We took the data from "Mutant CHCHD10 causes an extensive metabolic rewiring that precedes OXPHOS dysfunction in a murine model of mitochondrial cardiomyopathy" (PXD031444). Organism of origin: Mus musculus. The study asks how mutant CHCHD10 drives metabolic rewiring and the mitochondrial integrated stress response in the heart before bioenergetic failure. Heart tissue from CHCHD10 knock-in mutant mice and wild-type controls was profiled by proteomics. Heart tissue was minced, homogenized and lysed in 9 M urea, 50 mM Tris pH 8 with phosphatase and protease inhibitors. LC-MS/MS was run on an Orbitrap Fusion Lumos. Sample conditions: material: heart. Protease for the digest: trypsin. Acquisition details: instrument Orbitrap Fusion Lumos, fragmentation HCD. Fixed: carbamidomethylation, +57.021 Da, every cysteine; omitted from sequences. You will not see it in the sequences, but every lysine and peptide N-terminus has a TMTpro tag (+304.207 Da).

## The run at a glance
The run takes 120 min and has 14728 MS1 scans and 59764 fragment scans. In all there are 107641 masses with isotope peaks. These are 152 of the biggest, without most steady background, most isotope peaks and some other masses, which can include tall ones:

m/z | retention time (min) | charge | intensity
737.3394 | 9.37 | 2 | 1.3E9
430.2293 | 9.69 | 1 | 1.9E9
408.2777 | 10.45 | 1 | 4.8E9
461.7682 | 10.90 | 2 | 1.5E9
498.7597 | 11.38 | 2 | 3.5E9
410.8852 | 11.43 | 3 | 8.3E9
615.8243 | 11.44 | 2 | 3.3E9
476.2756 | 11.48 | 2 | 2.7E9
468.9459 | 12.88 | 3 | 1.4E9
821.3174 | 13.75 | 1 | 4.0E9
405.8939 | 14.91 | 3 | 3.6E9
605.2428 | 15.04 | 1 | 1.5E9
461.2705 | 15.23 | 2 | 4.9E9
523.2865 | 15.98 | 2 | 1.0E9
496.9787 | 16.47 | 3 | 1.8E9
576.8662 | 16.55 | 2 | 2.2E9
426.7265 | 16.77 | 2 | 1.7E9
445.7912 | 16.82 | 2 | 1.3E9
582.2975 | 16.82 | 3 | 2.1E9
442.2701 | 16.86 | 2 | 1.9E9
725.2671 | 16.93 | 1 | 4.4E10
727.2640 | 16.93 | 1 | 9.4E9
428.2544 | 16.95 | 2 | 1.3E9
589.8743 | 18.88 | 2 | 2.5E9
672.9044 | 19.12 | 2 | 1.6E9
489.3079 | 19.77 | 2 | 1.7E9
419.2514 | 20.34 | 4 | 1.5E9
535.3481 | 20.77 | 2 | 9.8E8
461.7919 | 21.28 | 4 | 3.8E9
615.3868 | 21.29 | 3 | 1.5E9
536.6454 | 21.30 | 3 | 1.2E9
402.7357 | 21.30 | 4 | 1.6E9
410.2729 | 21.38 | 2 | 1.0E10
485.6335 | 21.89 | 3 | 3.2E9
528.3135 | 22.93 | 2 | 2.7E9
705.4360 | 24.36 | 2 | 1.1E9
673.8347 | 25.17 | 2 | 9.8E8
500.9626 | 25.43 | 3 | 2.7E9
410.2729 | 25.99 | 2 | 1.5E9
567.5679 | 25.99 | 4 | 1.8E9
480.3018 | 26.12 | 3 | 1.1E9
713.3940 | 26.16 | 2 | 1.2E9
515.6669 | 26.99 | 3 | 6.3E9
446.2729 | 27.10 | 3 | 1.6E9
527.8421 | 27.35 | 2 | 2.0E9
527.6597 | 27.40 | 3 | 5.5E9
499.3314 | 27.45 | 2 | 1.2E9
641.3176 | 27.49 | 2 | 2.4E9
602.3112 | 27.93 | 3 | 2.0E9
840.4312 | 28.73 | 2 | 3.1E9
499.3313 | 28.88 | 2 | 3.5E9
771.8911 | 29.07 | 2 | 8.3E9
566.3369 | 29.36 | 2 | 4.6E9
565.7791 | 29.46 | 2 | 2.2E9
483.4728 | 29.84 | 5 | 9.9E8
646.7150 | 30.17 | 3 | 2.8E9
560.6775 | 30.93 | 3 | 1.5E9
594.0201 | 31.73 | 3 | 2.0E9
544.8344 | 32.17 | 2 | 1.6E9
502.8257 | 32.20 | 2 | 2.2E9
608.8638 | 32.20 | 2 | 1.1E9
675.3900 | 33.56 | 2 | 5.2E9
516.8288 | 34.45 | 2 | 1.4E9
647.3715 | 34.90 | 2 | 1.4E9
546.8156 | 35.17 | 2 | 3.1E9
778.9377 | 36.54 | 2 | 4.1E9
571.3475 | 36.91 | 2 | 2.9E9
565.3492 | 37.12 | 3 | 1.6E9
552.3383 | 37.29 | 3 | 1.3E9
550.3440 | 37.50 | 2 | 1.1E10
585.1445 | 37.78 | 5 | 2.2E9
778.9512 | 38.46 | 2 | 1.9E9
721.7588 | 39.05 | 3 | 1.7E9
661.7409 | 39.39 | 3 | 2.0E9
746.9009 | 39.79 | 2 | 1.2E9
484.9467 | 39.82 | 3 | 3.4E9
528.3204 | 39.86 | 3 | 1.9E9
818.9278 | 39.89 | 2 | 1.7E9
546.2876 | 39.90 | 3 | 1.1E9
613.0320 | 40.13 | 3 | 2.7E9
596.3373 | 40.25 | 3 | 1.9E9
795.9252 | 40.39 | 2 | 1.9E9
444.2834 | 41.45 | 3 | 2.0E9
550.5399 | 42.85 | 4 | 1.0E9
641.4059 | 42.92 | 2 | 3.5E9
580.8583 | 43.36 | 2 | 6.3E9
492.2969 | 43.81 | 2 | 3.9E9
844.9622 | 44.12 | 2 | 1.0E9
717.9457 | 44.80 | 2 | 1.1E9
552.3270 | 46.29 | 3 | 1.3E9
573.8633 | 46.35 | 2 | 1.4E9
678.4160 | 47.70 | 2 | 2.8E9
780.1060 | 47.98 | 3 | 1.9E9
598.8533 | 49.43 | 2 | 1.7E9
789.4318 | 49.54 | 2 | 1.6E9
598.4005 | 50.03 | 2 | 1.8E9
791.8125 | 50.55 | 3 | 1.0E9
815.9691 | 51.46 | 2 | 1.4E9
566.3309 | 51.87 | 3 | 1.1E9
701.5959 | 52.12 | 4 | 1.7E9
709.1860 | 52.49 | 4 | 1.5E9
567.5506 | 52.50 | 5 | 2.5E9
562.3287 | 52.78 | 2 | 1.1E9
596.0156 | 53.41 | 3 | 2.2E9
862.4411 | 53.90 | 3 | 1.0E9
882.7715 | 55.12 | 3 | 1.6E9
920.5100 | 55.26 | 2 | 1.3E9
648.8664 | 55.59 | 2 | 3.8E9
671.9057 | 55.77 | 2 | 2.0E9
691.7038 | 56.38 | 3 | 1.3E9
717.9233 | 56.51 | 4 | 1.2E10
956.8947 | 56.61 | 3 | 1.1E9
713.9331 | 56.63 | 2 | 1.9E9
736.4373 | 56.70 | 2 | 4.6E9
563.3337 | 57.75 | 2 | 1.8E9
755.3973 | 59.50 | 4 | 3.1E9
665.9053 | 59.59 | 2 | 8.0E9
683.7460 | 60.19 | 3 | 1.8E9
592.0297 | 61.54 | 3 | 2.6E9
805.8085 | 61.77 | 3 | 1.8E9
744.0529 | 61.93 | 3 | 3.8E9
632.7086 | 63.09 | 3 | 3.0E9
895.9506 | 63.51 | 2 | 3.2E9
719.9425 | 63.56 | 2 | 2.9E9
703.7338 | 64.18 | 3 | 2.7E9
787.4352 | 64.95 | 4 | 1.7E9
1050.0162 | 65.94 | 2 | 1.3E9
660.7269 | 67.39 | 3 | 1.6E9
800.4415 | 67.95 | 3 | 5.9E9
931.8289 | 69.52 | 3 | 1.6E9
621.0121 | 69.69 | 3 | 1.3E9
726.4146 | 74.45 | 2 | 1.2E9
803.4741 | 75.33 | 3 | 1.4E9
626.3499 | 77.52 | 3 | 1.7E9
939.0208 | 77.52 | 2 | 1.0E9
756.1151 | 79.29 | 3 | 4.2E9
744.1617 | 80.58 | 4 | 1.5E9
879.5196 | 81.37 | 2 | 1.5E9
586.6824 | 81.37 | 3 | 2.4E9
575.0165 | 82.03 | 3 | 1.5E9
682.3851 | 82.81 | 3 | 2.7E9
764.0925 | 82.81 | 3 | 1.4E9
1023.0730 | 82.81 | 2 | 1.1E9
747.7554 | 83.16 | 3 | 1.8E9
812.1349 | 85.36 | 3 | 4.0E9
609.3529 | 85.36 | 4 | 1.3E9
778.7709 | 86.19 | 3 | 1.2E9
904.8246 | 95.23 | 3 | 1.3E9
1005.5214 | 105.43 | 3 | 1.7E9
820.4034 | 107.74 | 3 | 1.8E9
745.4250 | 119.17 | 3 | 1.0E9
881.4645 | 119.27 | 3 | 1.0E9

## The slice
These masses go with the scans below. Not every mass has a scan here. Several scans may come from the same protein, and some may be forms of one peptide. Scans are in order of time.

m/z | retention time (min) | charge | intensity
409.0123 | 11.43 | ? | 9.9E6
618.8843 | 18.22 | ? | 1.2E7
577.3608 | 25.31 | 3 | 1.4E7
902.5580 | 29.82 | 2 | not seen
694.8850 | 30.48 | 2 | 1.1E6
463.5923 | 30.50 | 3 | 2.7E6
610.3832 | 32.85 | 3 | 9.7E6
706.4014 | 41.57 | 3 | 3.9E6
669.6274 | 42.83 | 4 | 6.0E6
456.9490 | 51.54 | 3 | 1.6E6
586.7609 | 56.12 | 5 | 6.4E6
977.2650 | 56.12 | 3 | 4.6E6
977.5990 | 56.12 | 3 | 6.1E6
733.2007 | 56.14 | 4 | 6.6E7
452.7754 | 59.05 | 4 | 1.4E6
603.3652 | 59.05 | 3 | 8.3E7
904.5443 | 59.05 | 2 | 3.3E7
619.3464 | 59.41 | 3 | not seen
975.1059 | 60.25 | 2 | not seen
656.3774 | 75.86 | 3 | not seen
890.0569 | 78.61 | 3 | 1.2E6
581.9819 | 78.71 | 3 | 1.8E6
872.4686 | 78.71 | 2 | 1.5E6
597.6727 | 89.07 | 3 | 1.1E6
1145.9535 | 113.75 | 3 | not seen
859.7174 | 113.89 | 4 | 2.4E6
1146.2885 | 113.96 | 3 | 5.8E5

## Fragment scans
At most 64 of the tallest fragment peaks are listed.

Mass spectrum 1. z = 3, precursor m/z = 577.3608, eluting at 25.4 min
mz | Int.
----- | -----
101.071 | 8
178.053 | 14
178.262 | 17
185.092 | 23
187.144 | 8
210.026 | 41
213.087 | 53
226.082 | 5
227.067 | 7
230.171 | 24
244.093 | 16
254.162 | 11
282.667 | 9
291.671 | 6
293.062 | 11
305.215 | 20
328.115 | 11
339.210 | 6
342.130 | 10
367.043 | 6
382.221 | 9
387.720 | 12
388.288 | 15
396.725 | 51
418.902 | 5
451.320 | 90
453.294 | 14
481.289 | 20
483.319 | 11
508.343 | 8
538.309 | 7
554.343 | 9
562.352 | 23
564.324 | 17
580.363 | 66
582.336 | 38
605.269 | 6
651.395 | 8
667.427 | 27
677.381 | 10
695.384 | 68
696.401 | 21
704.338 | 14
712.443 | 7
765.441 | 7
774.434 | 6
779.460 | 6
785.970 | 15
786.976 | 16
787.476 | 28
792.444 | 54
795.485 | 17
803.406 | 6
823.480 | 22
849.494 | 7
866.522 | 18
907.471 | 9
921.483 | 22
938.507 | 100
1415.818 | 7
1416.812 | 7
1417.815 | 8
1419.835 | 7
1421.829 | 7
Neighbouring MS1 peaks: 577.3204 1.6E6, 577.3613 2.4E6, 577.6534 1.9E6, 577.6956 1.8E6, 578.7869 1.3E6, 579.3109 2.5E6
Peaks accounted for:
mz,ion
451.320,y1
508.343,y2
765.441,y4
483.319,b3 2+
101.071,immonium Q
305.215,whole tag
Candidates, best first:
  KIDQEGK [high]
Source protein: Complex I assembly factor ACAD9, mitochondrial (Acad9, Q8JZN5)

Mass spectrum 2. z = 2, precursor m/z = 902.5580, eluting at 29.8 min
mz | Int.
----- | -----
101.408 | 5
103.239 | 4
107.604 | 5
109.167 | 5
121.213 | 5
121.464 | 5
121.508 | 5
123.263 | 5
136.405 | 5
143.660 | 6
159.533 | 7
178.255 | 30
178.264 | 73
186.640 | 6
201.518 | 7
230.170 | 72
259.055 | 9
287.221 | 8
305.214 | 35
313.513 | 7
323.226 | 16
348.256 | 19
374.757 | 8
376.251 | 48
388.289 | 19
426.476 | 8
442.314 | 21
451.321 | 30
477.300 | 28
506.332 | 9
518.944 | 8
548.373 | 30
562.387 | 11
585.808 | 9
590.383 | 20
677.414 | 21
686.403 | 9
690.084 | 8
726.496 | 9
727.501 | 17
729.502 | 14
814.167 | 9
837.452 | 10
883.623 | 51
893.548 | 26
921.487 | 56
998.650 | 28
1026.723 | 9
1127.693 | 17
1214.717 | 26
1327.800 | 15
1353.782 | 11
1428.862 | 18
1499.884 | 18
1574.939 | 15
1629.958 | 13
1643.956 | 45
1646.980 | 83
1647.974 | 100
Peaks accounted for:
mz,ion
451.321,y1
883.623,y2
998.650,y3
1127.693,y4
1214.717,y5
1327.800,y6
1428.862,y7
376.251,b1
477.300,b2
590.383,b3
677.414,b4
921.487,b6
1353.782,b7
348.256,a1
562.387,a3
893.548,precursor-H2O 2+
305.214,whole tag
Candidates, best first:
  ATLSEDKK [very high]
Source protein: Complex I assembly factor ACAD9, mitochondrial (Acad9, Q8JZN5)

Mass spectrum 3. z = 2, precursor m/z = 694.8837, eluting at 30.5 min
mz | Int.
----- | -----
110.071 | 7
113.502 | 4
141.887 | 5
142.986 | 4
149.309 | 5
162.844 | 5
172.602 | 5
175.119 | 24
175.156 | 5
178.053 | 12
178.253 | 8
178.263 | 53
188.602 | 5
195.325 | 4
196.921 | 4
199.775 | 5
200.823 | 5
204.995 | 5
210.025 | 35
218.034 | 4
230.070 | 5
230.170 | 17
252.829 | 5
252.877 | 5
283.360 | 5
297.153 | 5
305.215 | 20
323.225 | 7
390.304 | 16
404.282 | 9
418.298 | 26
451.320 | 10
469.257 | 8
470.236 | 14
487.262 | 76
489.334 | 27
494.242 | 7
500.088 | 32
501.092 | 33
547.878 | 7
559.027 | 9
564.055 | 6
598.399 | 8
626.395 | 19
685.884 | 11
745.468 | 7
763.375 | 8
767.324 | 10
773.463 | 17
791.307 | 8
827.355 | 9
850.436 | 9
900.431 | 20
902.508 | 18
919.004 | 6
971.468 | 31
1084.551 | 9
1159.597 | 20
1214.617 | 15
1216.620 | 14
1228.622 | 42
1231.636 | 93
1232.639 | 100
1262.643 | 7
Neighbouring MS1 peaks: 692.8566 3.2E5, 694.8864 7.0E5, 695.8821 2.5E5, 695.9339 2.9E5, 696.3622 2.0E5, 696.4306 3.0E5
Peaks accounted for:
mz,ion
175.119,y1
487.262,y4
763.375,y6
900.431,y7
971.468,y8
418.298,b1
489.334,b2
626.395,b3
773.463,b4
902.508,b5
469.257,y4-H2O
470.236,y4-NH3
390.304,a1
598.399,a3
745.468,a4
685.884,precursor-H2O 2+
110.071,immonium H
305.215,whole tag
Candidates, best first:
  LAHFEPSQR [very high]
Source protein: ATP-dependent RNA helicase A (Dhx9, O70133)

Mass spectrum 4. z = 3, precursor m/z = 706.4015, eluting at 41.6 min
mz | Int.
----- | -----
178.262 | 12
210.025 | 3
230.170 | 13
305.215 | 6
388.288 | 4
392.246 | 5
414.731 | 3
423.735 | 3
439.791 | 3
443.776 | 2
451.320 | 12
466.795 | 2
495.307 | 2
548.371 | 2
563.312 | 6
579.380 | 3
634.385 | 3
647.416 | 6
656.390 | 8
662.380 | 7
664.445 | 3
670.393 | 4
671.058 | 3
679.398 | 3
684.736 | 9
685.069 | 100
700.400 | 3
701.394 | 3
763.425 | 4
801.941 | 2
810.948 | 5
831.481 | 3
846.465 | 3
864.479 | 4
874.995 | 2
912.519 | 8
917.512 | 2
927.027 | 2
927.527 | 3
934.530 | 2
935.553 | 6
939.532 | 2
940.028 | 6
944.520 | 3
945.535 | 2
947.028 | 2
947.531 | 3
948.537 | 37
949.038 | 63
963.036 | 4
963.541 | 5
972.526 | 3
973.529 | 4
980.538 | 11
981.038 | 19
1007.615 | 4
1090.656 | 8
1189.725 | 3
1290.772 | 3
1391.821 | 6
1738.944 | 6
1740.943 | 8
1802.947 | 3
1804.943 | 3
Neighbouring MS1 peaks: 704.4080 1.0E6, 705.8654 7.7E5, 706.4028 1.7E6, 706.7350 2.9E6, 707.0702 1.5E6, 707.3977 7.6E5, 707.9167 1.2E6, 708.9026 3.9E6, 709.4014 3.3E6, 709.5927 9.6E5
Peaks accounted for:
mz,ion
451.320,y1
664.445,y3
439.791,y5 2+
1007.615,y6
392.246,b1
563.312,b3
662.380,b4
763.425,b5
864.479,b6
963.541,b7
647.416,y3-NH3
495.307,y6-H2O 2+
1090.656,y7-CH4SO
1189.725,y8-CH4SO
1290.772,y9-CH4SO
1391.821,y10-CH4SO
846.465,b6-H2O
945.535,b7-H2O
634.385,a4
935.553,a7
685.069,precursor-CH4SO 3+
700.400,precursor-H2O 3+
305.215,whole tag
Candidates, best first:
  SGNVTTVM[Oxidation]ETIGRK [high]
Source protein: Complex I assembly factor ACAD9, mitochondrial (Acad9, Q8JZN5)

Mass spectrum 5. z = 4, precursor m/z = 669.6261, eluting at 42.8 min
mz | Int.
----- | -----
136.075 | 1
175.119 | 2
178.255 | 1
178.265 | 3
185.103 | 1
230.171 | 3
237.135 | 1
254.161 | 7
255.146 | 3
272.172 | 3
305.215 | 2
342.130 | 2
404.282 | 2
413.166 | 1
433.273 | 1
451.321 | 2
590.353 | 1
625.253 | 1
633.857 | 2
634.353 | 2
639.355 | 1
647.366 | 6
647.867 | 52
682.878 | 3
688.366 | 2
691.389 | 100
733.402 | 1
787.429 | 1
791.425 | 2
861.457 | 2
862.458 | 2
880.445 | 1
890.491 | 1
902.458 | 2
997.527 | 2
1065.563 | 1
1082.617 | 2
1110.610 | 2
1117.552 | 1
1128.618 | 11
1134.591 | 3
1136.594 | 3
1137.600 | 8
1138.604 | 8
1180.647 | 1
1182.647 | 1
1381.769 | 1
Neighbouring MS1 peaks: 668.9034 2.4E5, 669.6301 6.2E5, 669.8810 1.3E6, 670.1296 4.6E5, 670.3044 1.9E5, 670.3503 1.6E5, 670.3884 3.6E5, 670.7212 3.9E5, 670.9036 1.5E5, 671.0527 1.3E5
Peaks accounted for:
mz,ion
175.119,y1
272.172,y2
733.402,y6
861.457,y7
1128.618,y10
1381.769,y12
691.389,y12 2+
433.273,b1
590.353,b5 2+
647.867,b6 2+
254.161,y2-H2O
255.146,y2-NH3
1110.610,y10-H2O
633.857,y11-H2O 2+
634.353,y11-NH3 2+
682.878,y12-NH3 2+
639.355,b6-NH3 2+
305.215,whole tag
862.458,y7 iso1
Candidates, best first:
  QKENADPRPAVQFSNLPR [high]
Source protein: Protein DDI1 homolog 2 (Ddi2, A2ADY9)

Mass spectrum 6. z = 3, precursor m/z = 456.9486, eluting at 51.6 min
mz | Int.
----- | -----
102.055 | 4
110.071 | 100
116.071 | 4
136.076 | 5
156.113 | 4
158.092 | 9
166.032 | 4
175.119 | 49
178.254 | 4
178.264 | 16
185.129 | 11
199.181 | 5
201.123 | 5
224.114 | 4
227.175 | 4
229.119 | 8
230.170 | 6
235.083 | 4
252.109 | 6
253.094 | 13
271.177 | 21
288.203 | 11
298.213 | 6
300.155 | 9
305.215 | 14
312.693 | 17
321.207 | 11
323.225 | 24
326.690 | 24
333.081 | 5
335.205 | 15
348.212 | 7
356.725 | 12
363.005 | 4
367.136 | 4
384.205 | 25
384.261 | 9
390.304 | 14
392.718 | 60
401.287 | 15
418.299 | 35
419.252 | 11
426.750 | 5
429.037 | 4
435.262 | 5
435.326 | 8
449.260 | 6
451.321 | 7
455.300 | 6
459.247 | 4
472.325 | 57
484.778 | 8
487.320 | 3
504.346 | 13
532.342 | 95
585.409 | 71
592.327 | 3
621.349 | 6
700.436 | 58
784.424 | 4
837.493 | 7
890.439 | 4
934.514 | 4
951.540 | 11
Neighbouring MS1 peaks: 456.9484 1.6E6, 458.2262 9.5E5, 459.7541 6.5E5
Peaks accounted for:
mz,ion
175.119,y1
288.203,y2
401.287,y3
472.325,y4
585.409,y5
700.436,y6
837.493,y7
419.252,y7 2+
951.540,y8
418.299,b1
532.342,b2
335.205,b3 2+
784.424,b4
392.718,b4 2+
449.260,b5 2+
484.778,b6 2+
158.092,y1-NH3
271.177,y2-NH3
384.261,y3-NH3
455.300,y4-NH3
934.514,y8-NH3
326.690,b3-NH3 2+
384.205,b4-NH3 2+
390.304,a1
504.346,a2
185.129,internal IA
199.181,internal LL-CO
201.123,internal DI-CO
224.114,internal NH-CO
227.175,internal LL
229.119,internal DI
252.109,internal NH
253.094,internal HD
298.213,internal IAL
300.155,internal DIA
367.136,internal NHD
110.071,immonium H
305.215,whole tag
Candidates, best first:
  INHDIALLR [very high]
Source protein: Coagulation factor VII (F7, P70375)

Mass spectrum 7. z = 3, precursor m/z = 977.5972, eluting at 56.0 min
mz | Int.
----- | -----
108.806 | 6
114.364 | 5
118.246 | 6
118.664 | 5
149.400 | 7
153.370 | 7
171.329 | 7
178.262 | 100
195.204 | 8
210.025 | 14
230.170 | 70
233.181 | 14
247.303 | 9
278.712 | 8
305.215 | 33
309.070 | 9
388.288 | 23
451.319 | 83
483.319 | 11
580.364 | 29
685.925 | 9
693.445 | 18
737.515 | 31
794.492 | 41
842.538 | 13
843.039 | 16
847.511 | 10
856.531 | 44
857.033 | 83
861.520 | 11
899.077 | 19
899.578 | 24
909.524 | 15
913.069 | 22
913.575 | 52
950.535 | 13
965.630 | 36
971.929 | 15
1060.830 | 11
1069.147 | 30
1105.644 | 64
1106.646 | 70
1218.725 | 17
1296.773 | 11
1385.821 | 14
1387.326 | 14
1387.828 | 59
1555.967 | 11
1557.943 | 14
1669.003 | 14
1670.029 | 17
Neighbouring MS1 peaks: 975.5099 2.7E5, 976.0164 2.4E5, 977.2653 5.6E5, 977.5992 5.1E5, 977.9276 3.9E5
Peaks accounted for:
mz,ion
451.319,y1
580.364,y2
693.445,y3
794.492,y4
909.524,y5
1105.644,y7
1218.725,y8
737.515,b1
965.630,b3
483.319,b3 2+
856.531,b7 2+
913.069,b8 2+
847.511,b7-H2O 2+
305.215,whole tag
857.033,b7 2+ iso1
913.575,b8 2+ iso1
1106.646,y7 iso1
Candidates, best first:
  KIDQEGKIPVDTLEK via the M+1 peak [very high]
Source protein: Complex I assembly factor ACAD9, mitochondrial (Acad9, Q8JZN5)

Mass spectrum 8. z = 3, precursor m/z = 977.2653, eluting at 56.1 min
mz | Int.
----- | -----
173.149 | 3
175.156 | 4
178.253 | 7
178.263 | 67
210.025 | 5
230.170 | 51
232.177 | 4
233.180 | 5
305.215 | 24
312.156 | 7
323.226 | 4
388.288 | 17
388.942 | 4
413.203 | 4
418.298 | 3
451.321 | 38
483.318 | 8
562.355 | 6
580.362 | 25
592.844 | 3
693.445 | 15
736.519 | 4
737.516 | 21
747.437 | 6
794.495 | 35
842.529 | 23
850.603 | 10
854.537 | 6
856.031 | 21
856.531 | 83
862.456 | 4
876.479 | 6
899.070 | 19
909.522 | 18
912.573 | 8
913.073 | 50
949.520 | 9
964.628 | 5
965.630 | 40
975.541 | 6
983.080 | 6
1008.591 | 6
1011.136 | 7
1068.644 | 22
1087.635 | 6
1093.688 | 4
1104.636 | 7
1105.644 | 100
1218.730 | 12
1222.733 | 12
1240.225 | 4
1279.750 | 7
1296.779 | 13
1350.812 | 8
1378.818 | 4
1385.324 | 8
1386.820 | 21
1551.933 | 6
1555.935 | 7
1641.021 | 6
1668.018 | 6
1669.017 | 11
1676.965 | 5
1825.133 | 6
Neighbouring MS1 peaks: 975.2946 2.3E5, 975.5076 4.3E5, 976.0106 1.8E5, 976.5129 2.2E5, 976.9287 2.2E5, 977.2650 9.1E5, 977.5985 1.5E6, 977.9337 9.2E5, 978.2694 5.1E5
Peaks accounted for:
mz,ion
451.321,y1
580.362,y2
693.445,y3
794.495,y4
909.522,y5
1008.591,y6
1105.644,y7
1218.730,y8
854.537,y10 2+
983.080,y12 2+
737.516,b1
850.603,b2
965.630,b3
483.318,b3 2+
1093.688,b4
1222.733,b5
1279.750,b6
856.531,b7 2+
1825.133,b8
913.073,b8 2+
1011.136,b10 2+
1068.644,b11 2+
1240.225,b14 2+
562.355,y2-H2O
1087.635,y7-H2O
312.156,internal PVD
413.203,internal PVDT
747.437,internal QEGK
305.215,whole tag
Candidates, best first:
  KIDQEGKIPVDTLEK [very high]
Source protein: Complex I assembly factor ACAD9, mitochondrial (Acad9, Q8JZN5)

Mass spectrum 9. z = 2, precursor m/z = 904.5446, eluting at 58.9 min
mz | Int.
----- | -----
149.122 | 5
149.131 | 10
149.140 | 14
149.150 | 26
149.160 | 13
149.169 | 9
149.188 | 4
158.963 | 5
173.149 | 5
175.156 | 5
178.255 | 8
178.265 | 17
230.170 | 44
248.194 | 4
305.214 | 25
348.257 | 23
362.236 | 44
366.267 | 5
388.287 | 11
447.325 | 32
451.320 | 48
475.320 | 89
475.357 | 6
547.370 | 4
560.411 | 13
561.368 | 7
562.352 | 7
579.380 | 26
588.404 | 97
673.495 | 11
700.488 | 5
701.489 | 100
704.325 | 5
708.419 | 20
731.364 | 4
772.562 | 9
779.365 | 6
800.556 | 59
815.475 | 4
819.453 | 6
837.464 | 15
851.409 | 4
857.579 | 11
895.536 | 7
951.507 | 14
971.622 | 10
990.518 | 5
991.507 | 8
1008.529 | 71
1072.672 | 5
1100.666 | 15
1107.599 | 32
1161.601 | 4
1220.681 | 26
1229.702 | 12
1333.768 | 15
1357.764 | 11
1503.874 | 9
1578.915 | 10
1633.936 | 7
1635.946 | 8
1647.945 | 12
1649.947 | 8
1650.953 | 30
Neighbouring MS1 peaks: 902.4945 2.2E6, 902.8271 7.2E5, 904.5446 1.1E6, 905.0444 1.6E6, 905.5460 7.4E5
Peaks accounted for:
mz,ion
451.320,y1
579.380,y2
708.419,y3
837.464,y4
951.507,y5
1008.529,y6
1107.599,y7
1220.681,y8
1333.768,y9
362.236,b1
475.320,b2
588.404,b3
701.489,b4
800.556,b5
857.579,b6
971.622,b7
1100.666,b8
1229.702,b9
1357.764,b10
561.368,y2-H2O
562.352,y2-NH3
819.453,y4-H2O
990.518,y6-H2O
991.507,y6-NH3
447.325,a2
560.411,a3
673.495,a4
772.562,a5
1072.672,a8
895.536,precursor-H2O 2+
305.214,whole tag
Candidates, best first:
  GIILVGNEEQK [very high]
Source protein: Complex I assembly factor ACAD9, mitochondrial (Acad9, Q8JZN5)

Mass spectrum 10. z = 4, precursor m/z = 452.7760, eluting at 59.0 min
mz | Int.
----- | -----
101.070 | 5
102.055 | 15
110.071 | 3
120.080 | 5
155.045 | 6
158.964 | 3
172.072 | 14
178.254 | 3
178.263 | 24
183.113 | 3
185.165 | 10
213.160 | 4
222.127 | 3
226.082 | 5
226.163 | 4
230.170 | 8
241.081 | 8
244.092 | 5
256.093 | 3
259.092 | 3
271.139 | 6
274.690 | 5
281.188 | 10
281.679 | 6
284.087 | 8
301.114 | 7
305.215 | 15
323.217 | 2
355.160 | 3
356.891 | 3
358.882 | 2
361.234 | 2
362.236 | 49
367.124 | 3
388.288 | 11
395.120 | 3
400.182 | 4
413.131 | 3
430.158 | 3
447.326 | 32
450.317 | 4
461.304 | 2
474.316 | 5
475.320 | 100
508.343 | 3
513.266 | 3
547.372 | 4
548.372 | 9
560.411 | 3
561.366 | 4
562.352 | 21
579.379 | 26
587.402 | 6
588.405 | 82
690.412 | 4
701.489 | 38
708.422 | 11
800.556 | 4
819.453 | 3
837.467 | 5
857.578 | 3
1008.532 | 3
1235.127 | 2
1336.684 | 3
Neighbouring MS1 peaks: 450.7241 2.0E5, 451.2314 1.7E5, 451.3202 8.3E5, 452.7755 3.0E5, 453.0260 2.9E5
The same neutral mass as scan 9, in a different charge state and at about the same time. Recurring here: that scan's b3, b4, b5, b6, y2, y3, y4 and y6.
Peaks accounted for:
mz,ion
226.163,y1 2+
579.379,y2
708.422,y3
837.467,y4
1008.532,y6
362.236,b1
475.320,b2
588.405,b3
701.489,b4
800.556,b5
857.578,b6
561.366,y2-H2O
562.352,y2-NH3
281.679,y2-NH3 2+
690.412,y3-H2O
819.453,y4-H2O
447.326,a2
560.411,a3
172.072,internal GN
185.165,internal LV-CO
213.160,internal LV
226.082,internal NE-H2O
241.081,internal EE-H2O
244.092,internal NE
259.092,internal EE
271.139,internal VGN
301.114,internal GNE
400.182,internal VGNE
430.158,internal GNEE
101.070,immonium Q
102.055,immonium E
305.215,whole tag
Candidates, best first:
  GIILVGNEEQK [very high]
Source protein: Complex I assembly factor ACAD9, mitochondrial (Acad9, Q8JZN5)

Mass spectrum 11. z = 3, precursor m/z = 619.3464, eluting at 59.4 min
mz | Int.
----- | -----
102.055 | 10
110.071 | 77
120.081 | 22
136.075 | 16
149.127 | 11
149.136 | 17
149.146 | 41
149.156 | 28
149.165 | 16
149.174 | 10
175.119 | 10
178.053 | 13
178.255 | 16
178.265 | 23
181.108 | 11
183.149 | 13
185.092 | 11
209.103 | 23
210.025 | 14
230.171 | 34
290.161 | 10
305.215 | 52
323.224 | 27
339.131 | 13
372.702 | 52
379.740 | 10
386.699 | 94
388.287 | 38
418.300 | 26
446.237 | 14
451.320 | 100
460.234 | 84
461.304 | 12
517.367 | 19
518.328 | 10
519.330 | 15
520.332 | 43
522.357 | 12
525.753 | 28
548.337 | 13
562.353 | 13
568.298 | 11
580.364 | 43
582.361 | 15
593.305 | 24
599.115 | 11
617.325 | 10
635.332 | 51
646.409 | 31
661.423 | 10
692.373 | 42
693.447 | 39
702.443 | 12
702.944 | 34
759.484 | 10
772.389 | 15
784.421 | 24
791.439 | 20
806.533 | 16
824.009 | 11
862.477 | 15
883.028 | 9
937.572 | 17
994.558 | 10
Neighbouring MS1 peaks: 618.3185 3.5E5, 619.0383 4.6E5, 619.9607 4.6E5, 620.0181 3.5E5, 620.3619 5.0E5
Peaks accounted for:
mz,ion
451.320,y1
580.364,y2
693.447,y3
806.533,y4
937.572,y5
635.332,b3
772.389,b4
386.699,b4 2+
460.234,b5 2+
525.753,b6 2+
562.353,y2-H2O
617.325,b3-H2O
102.055,immonium E
110.071,immonium H
120.081,immonium F
305.215,whole tag
Candidates, best first:
  DNTHFMILEK [very high]
Source protein: Lipid transferase CIDEA (Cidea, O70302)

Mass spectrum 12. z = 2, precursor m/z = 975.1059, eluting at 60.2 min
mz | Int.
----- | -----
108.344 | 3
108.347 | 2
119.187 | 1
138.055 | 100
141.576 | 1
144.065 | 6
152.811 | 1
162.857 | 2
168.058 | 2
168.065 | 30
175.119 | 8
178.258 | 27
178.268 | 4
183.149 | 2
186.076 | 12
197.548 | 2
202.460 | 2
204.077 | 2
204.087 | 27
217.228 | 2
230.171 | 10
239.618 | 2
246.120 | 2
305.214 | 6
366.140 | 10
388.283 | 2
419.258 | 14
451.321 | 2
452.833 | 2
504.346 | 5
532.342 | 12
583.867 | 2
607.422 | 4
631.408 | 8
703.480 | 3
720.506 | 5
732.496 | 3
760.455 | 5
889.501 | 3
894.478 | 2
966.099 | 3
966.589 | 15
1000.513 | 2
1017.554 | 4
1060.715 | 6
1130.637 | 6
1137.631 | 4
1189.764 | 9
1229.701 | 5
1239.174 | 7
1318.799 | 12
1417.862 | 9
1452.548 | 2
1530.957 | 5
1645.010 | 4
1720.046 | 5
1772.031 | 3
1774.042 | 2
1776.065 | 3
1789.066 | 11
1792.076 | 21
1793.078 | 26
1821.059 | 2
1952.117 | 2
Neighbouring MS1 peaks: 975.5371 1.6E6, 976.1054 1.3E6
Peaks accounted for:
mz,ion
175.119,y1
607.422,y2
720.506,y3
1060.715,y6
1189.764,y7
1318.799,y8
1417.862,y9
1530.957,y10
419.258,b1
532.342,b2
631.408,b3
760.455,b4
889.501,b5
1017.554,b6
1130.637,b7
1229.701,b8
703.480,y3-NH3
504.346,a2
966.099,precursor-H2O 2+
966.589,precursor-NH3 2+
305.214,whole tag
Candidates, best first:
  NIVEEQLVLKR [very high]
Source protein: Complex I assembly factor ACAD9, mitochondrial (Acad9, Q8JZN5)

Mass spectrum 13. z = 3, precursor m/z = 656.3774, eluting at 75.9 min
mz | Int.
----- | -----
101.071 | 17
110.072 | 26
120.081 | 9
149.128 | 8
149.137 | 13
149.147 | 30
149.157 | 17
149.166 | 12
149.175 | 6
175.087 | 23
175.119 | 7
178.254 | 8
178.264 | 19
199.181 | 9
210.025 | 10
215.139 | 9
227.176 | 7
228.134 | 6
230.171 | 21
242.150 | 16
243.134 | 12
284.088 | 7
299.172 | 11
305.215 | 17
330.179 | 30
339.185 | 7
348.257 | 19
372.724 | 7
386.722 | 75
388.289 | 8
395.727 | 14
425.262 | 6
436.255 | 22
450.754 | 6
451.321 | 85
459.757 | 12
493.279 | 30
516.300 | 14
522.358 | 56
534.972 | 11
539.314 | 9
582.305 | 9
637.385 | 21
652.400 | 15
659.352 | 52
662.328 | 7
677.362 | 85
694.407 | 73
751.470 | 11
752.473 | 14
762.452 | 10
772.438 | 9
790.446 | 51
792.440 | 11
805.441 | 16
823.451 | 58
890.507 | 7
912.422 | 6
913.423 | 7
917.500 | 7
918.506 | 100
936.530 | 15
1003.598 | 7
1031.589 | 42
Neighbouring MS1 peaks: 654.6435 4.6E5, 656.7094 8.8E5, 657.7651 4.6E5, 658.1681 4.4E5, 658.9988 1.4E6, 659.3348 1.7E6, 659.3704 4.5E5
Peaks accounted for:
mz,ion
451.321,y1
522.358,y2
637.385,y3
694.407,y4
823.451,y5
936.530,y6
436.255,b1
493.279,b2
677.362,b4
790.446,b5
918.506,b6
1031.589,b7
805.441,y5-H2O
659.352,b4-H2O
772.438,b5-H2O
762.452,a5
890.507,a6
1003.598,a7
199.181,internal LI-CO
215.139,internal IE-CO
227.176,internal LI
242.150,internal LQ
243.134,internal IE
652.400,internal PSLQLI
101.071,immonium Q
305.215,whole tag
Candidates, best first:
  MGPSLQLIEGDAK [very high]
Source protein: Conserved oligomeric Golgi complex subunit 4 (Cog4, Q8R1U1)

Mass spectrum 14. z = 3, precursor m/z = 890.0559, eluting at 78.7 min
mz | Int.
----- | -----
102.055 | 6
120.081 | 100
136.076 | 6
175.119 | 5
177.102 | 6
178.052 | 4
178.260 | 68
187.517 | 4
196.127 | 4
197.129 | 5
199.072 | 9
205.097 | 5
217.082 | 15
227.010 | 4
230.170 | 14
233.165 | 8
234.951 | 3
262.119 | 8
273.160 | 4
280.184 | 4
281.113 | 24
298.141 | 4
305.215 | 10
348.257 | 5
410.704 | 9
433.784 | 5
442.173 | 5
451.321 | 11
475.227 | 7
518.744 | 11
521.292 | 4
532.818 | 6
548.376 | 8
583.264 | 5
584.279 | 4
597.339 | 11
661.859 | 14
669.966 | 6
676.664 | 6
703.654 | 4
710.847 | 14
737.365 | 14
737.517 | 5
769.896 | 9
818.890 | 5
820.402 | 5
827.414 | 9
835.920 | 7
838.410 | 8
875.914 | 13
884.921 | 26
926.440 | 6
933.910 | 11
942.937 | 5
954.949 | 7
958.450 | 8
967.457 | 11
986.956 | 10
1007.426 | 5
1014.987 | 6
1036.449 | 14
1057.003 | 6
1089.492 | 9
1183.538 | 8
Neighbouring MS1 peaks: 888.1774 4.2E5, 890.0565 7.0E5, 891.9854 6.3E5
Peaks accounted for:
mz,ion
281.113,y2
737.517,b1
433.784,b2 2+
710.847,b6 2+
818.890,b8 2+
933.910,b10 2+
1007.426,b11 2+
532.818,b4-H3PO4 2+
597.339,b5-H3PO4 2+
661.859,b6-H3PO4 2+
769.896,b8-H3PO4 2+
827.414,b9-H3PO4 2+
884.921,b10-H3PO4 2+
986.956,b12-H3PO4 2+
262.119,internal GFG
102.055,immonium E
120.081,immonium F
305.215,whole tag
Candidates, best first:
  KEES[Phospho]EESEDDM[Oxidation]GFGLFD [high]
Source protein: Large ribosomal subunit protein P1 (Rplp1, P47955)

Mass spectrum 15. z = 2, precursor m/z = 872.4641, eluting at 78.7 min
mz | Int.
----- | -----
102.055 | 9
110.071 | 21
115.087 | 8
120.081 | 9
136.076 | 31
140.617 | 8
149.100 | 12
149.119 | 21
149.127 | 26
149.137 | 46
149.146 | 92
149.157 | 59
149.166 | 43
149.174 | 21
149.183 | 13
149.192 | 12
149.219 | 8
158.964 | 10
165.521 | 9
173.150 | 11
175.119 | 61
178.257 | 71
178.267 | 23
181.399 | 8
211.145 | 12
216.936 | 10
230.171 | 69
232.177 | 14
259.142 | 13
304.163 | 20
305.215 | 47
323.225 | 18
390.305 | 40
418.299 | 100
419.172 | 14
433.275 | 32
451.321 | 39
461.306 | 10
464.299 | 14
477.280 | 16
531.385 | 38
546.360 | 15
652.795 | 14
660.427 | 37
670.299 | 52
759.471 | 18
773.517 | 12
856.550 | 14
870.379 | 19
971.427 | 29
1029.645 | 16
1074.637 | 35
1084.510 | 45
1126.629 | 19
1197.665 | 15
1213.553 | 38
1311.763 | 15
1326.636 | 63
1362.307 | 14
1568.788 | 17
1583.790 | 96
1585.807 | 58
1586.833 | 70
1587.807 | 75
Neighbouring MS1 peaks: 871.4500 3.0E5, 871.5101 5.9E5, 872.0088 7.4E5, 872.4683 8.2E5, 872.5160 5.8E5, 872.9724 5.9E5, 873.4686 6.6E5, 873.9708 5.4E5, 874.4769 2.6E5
Peaks accounted for:
mz,ion
175.119,y1
670.299,y5
870.379,y7
971.427,y8
1084.510,y9
1213.553,y10
1326.636,y11
418.299,b1
531.385,b2
660.427,b3
773.517,b4
1074.637,b7
259.142,y2-NH3
419.172,y3-NH3
856.550,b5-H2O
390.305,a1
102.055,immonium E
136.076,immonium Y
305.215,whole tag
Candidates, best first:
  LIELTAEYACTR [high]
Source protein: Complex I assembly factor ACAD9, mitochondrial (Acad9, Q8JZN5)

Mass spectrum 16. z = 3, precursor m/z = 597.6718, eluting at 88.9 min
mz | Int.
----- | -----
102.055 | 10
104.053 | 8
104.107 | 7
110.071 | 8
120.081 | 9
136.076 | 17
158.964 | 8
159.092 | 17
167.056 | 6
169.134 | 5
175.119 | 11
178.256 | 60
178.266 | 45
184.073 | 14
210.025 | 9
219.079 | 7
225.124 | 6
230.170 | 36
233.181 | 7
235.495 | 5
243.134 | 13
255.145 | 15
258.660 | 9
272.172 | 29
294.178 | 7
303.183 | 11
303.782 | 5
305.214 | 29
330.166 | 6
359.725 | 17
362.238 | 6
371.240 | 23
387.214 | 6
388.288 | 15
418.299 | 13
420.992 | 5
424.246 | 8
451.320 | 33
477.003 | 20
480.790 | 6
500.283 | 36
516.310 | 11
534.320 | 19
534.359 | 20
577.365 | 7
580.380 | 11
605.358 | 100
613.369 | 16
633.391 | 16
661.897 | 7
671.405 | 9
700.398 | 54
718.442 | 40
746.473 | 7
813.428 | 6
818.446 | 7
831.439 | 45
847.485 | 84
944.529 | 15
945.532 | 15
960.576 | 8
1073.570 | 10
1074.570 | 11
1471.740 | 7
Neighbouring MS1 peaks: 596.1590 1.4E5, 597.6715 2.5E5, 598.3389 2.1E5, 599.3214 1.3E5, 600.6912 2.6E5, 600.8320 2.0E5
Peaks accounted for:
mz,ion
175.119,y1
272.172,y2
371.240,y3
500.283,y4
613.369,y5
700.398,y6
831.439,y7
944.529,y8
1073.570,y9
362.238,b1
534.320,b3
605.358,b4
718.442,b5
847.485,b6
960.576,b7
255.145,y2-NH3
813.428,y7-H2O
516.310,b3-H2O
577.365,a4
219.079,internal MS
225.124,internal LE-H2O
243.134,internal LE
330.166,internal SIE
102.055,immonium E
104.053,immonium M
305.214,whole tag
945.532,y8 iso1
1074.570,y9 iso1
Candidates, best first:
  GATALELMSIEVPR [very high]
Source protein: Coagulation factor VII (F7, P70375)

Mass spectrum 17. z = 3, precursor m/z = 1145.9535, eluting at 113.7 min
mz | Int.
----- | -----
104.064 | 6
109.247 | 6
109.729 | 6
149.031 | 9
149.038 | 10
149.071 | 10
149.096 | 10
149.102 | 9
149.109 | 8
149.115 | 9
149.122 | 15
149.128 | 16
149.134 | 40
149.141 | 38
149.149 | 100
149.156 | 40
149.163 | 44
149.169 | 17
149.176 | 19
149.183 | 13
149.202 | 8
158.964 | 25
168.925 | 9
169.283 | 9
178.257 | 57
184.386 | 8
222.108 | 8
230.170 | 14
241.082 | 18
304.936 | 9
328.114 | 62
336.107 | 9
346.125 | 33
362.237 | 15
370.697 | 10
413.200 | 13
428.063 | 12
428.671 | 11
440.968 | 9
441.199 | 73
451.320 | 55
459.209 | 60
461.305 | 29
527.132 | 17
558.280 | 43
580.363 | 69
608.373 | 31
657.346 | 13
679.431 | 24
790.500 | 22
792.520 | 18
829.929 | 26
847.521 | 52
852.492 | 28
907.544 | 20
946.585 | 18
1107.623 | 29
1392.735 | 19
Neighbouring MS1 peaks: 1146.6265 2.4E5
Peaks accounted for:
mz,ion
451.320,y1
580.363,y2
790.500,y4
847.521,y5
946.585,y6
362.237,b1
461.305,b2
608.373,b3
852.492,b5
829.929,b12 2+
413.200,internal PEVS
459.209,internal ELSE
Candidates, best first:
  GVFPFPEVSQHELSEINQFVGPLEK [high]
Source protein: Complex I assembly factor ACAD9, mitochondrial (Acad9, Q8JZN5)

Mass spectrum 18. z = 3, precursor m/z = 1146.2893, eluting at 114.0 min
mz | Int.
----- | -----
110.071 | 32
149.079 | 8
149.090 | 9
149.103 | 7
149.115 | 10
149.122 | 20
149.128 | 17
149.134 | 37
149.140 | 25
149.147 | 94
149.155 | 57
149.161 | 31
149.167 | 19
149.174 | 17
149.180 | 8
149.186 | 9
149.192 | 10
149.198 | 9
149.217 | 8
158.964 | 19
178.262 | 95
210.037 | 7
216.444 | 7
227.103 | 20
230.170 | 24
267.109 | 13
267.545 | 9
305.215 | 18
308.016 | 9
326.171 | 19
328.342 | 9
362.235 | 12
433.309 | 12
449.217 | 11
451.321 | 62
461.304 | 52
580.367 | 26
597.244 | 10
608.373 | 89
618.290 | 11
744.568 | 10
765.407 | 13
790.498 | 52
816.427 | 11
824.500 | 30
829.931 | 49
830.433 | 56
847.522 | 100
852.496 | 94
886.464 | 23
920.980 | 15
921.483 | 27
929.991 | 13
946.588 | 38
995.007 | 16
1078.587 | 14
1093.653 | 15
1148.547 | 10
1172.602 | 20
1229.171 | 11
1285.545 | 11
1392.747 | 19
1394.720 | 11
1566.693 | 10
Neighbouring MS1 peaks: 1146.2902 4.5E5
Peaks accounted for:
mz,ion
451.321,y1
580.367,y2
790.498,y4
847.522,y5
946.588,y6
1093.653,y7
362.235,b1
461.304,b2
608.373,b3
852.496,b5
1078.587,b7
1392.747,b10
765.407,b11 2+
829.931,b12 2+
886.464,b13 2+
929.991,b14 2+
920.980,b14-H2O 2+
921.483,b14-NH3 2+
433.309,a2
824.500,a5
227.103,internal PE
267.109,internal HE
326.171,internal PEV
110.071,immonium H
305.215,whole tag
830.433,b12 2+ iso1
Candidates, best first:
  GVFPFPEVSQHELSEINQFVGPLEK via the M+1 peak [high]
  GVFPFPEVSQHELSEIN[Deamidated]QFVGPLEK [very low]
Source protein: Complex I assembly factor ACAD9, mitochondrial (Acad9, Q8JZN5)

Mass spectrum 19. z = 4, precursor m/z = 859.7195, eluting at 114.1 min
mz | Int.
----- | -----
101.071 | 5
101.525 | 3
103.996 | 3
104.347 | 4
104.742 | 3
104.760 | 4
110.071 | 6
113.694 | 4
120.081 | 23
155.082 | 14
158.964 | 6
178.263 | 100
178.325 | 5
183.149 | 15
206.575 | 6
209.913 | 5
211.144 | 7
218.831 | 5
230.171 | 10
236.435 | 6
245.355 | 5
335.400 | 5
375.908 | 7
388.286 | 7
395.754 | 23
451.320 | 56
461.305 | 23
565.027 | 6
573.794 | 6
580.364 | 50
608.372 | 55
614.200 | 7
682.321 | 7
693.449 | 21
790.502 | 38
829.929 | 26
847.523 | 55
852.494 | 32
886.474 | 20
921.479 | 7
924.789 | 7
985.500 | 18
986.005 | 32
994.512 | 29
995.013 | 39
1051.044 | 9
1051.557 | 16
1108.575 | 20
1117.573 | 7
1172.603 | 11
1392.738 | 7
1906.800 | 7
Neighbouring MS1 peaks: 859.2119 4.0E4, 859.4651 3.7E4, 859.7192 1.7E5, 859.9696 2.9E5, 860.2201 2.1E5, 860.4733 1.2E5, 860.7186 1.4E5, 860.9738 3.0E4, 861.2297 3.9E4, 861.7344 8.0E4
The same neutral mass as scan 17, in a different charge state and at about the same time. Recurring here: that scan's b2, b3, b5, b12 2+, y1, y2, y4 and y5.
Peaks accounted for:
mz,ion
451.320,y1
580.364,y2
693.449,y3
790.502,y4
395.754,y4 2+
847.523,y5
461.305,b2
608.372,b3
852.494,b5
1392.738,b10
829.929,b12 2+
886.474,b13 2+
994.512,b15 2+
1051.044,b16 2+
921.479,b14-NH3 2+
985.500,b15-H2O 2+
986.005,b15-NH3 2+
155.082,internal GP
183.149,internal PL-CO
211.144,internal PL
101.071,immonium Q
110.071,immonium H
120.081,immonium F
995.013,b15 2+ iso1
Candidates, best first:
  GVFPFPEVSQHELSEINQFVGPLEK [very high]
Source protein: Complex I assembly factor ACAD9, mitochondrial (Acad9, Q8JZN5)

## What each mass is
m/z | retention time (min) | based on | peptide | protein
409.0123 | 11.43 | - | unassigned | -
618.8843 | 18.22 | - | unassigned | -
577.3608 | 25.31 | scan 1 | KIDQEGK | Acad9
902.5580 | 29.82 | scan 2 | ATLSEDKK | Acad9
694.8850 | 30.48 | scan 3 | LAHFEPSQR | Dhx9
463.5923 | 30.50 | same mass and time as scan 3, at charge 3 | LAHFEPSQR | Dhx9
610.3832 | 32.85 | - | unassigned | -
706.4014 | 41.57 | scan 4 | SGNVTTVM[Oxidation]ETIGRK | Acad9
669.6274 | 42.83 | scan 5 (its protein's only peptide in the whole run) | QKENADPRPAVQFSNLPR | Ddi2 (rests on one peptide)
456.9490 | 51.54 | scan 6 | INHDIALLR | F7
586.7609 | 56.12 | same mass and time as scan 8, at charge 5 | KIDQEGKIPVDTLEK | Acad9
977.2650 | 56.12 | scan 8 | KIDQEGKIPVDTLEK | Acad9
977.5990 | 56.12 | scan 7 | KIDQEGKIPVDTLEK via the M+1 peak | Acad9
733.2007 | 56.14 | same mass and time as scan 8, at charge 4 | KIDQEGKIPVDTLEK | Acad9
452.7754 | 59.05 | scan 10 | GIILVGNEEQK | Acad9
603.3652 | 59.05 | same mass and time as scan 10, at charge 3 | GIILVGNEEQK | Acad9
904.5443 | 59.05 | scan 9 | GIILVGNEEQK | Acad9
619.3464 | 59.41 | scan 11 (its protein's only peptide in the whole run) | DNTHFMILEK | Cidea (rests on one peptide)
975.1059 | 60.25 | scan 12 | NIVEEQLVLKR | Acad9
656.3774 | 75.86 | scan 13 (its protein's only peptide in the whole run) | MGPSLQLIEGDAK | Cog4 (rests on one peptide)
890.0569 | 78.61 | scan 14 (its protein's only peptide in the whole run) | KEES[Phospho]EESEDDM[Oxidation]GFGLFD | Rplp1 (rests on one peptide)
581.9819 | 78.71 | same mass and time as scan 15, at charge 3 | LIELTAEYACTR | Acad9
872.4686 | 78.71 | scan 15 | LIELTAEYACTR | Acad9
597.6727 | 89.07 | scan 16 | GATALELMSIEVPR | F7
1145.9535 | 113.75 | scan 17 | GVFPFPEVSQHELSEINQFVGPLEK | Acad9
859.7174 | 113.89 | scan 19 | GVFPFPEVSQHELSEINQFVGPLEK | Acad9
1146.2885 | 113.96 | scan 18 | GVFPFPEVSQHELSEINQFVGPLEK via the M+1 peak | Acad9

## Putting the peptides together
- Scans 1, 2, 4, 7, 8, 9, 10, 12, 15, 17, 18 and 19: 8 peptides of Complex I assembly factor ACAD9, mitochondrial (Acad9, Q8JZN5). These scans cover residues 56-80, 90-104, 156-166, 200-207, 322-333, 461-474 and 526-536 of its 625 residues.
- Scans 6 and 16: 2 peptides of Coagulation factor VII (F7, P70375). These scans cover residues 280-288 and 332-345 of its 446 residues.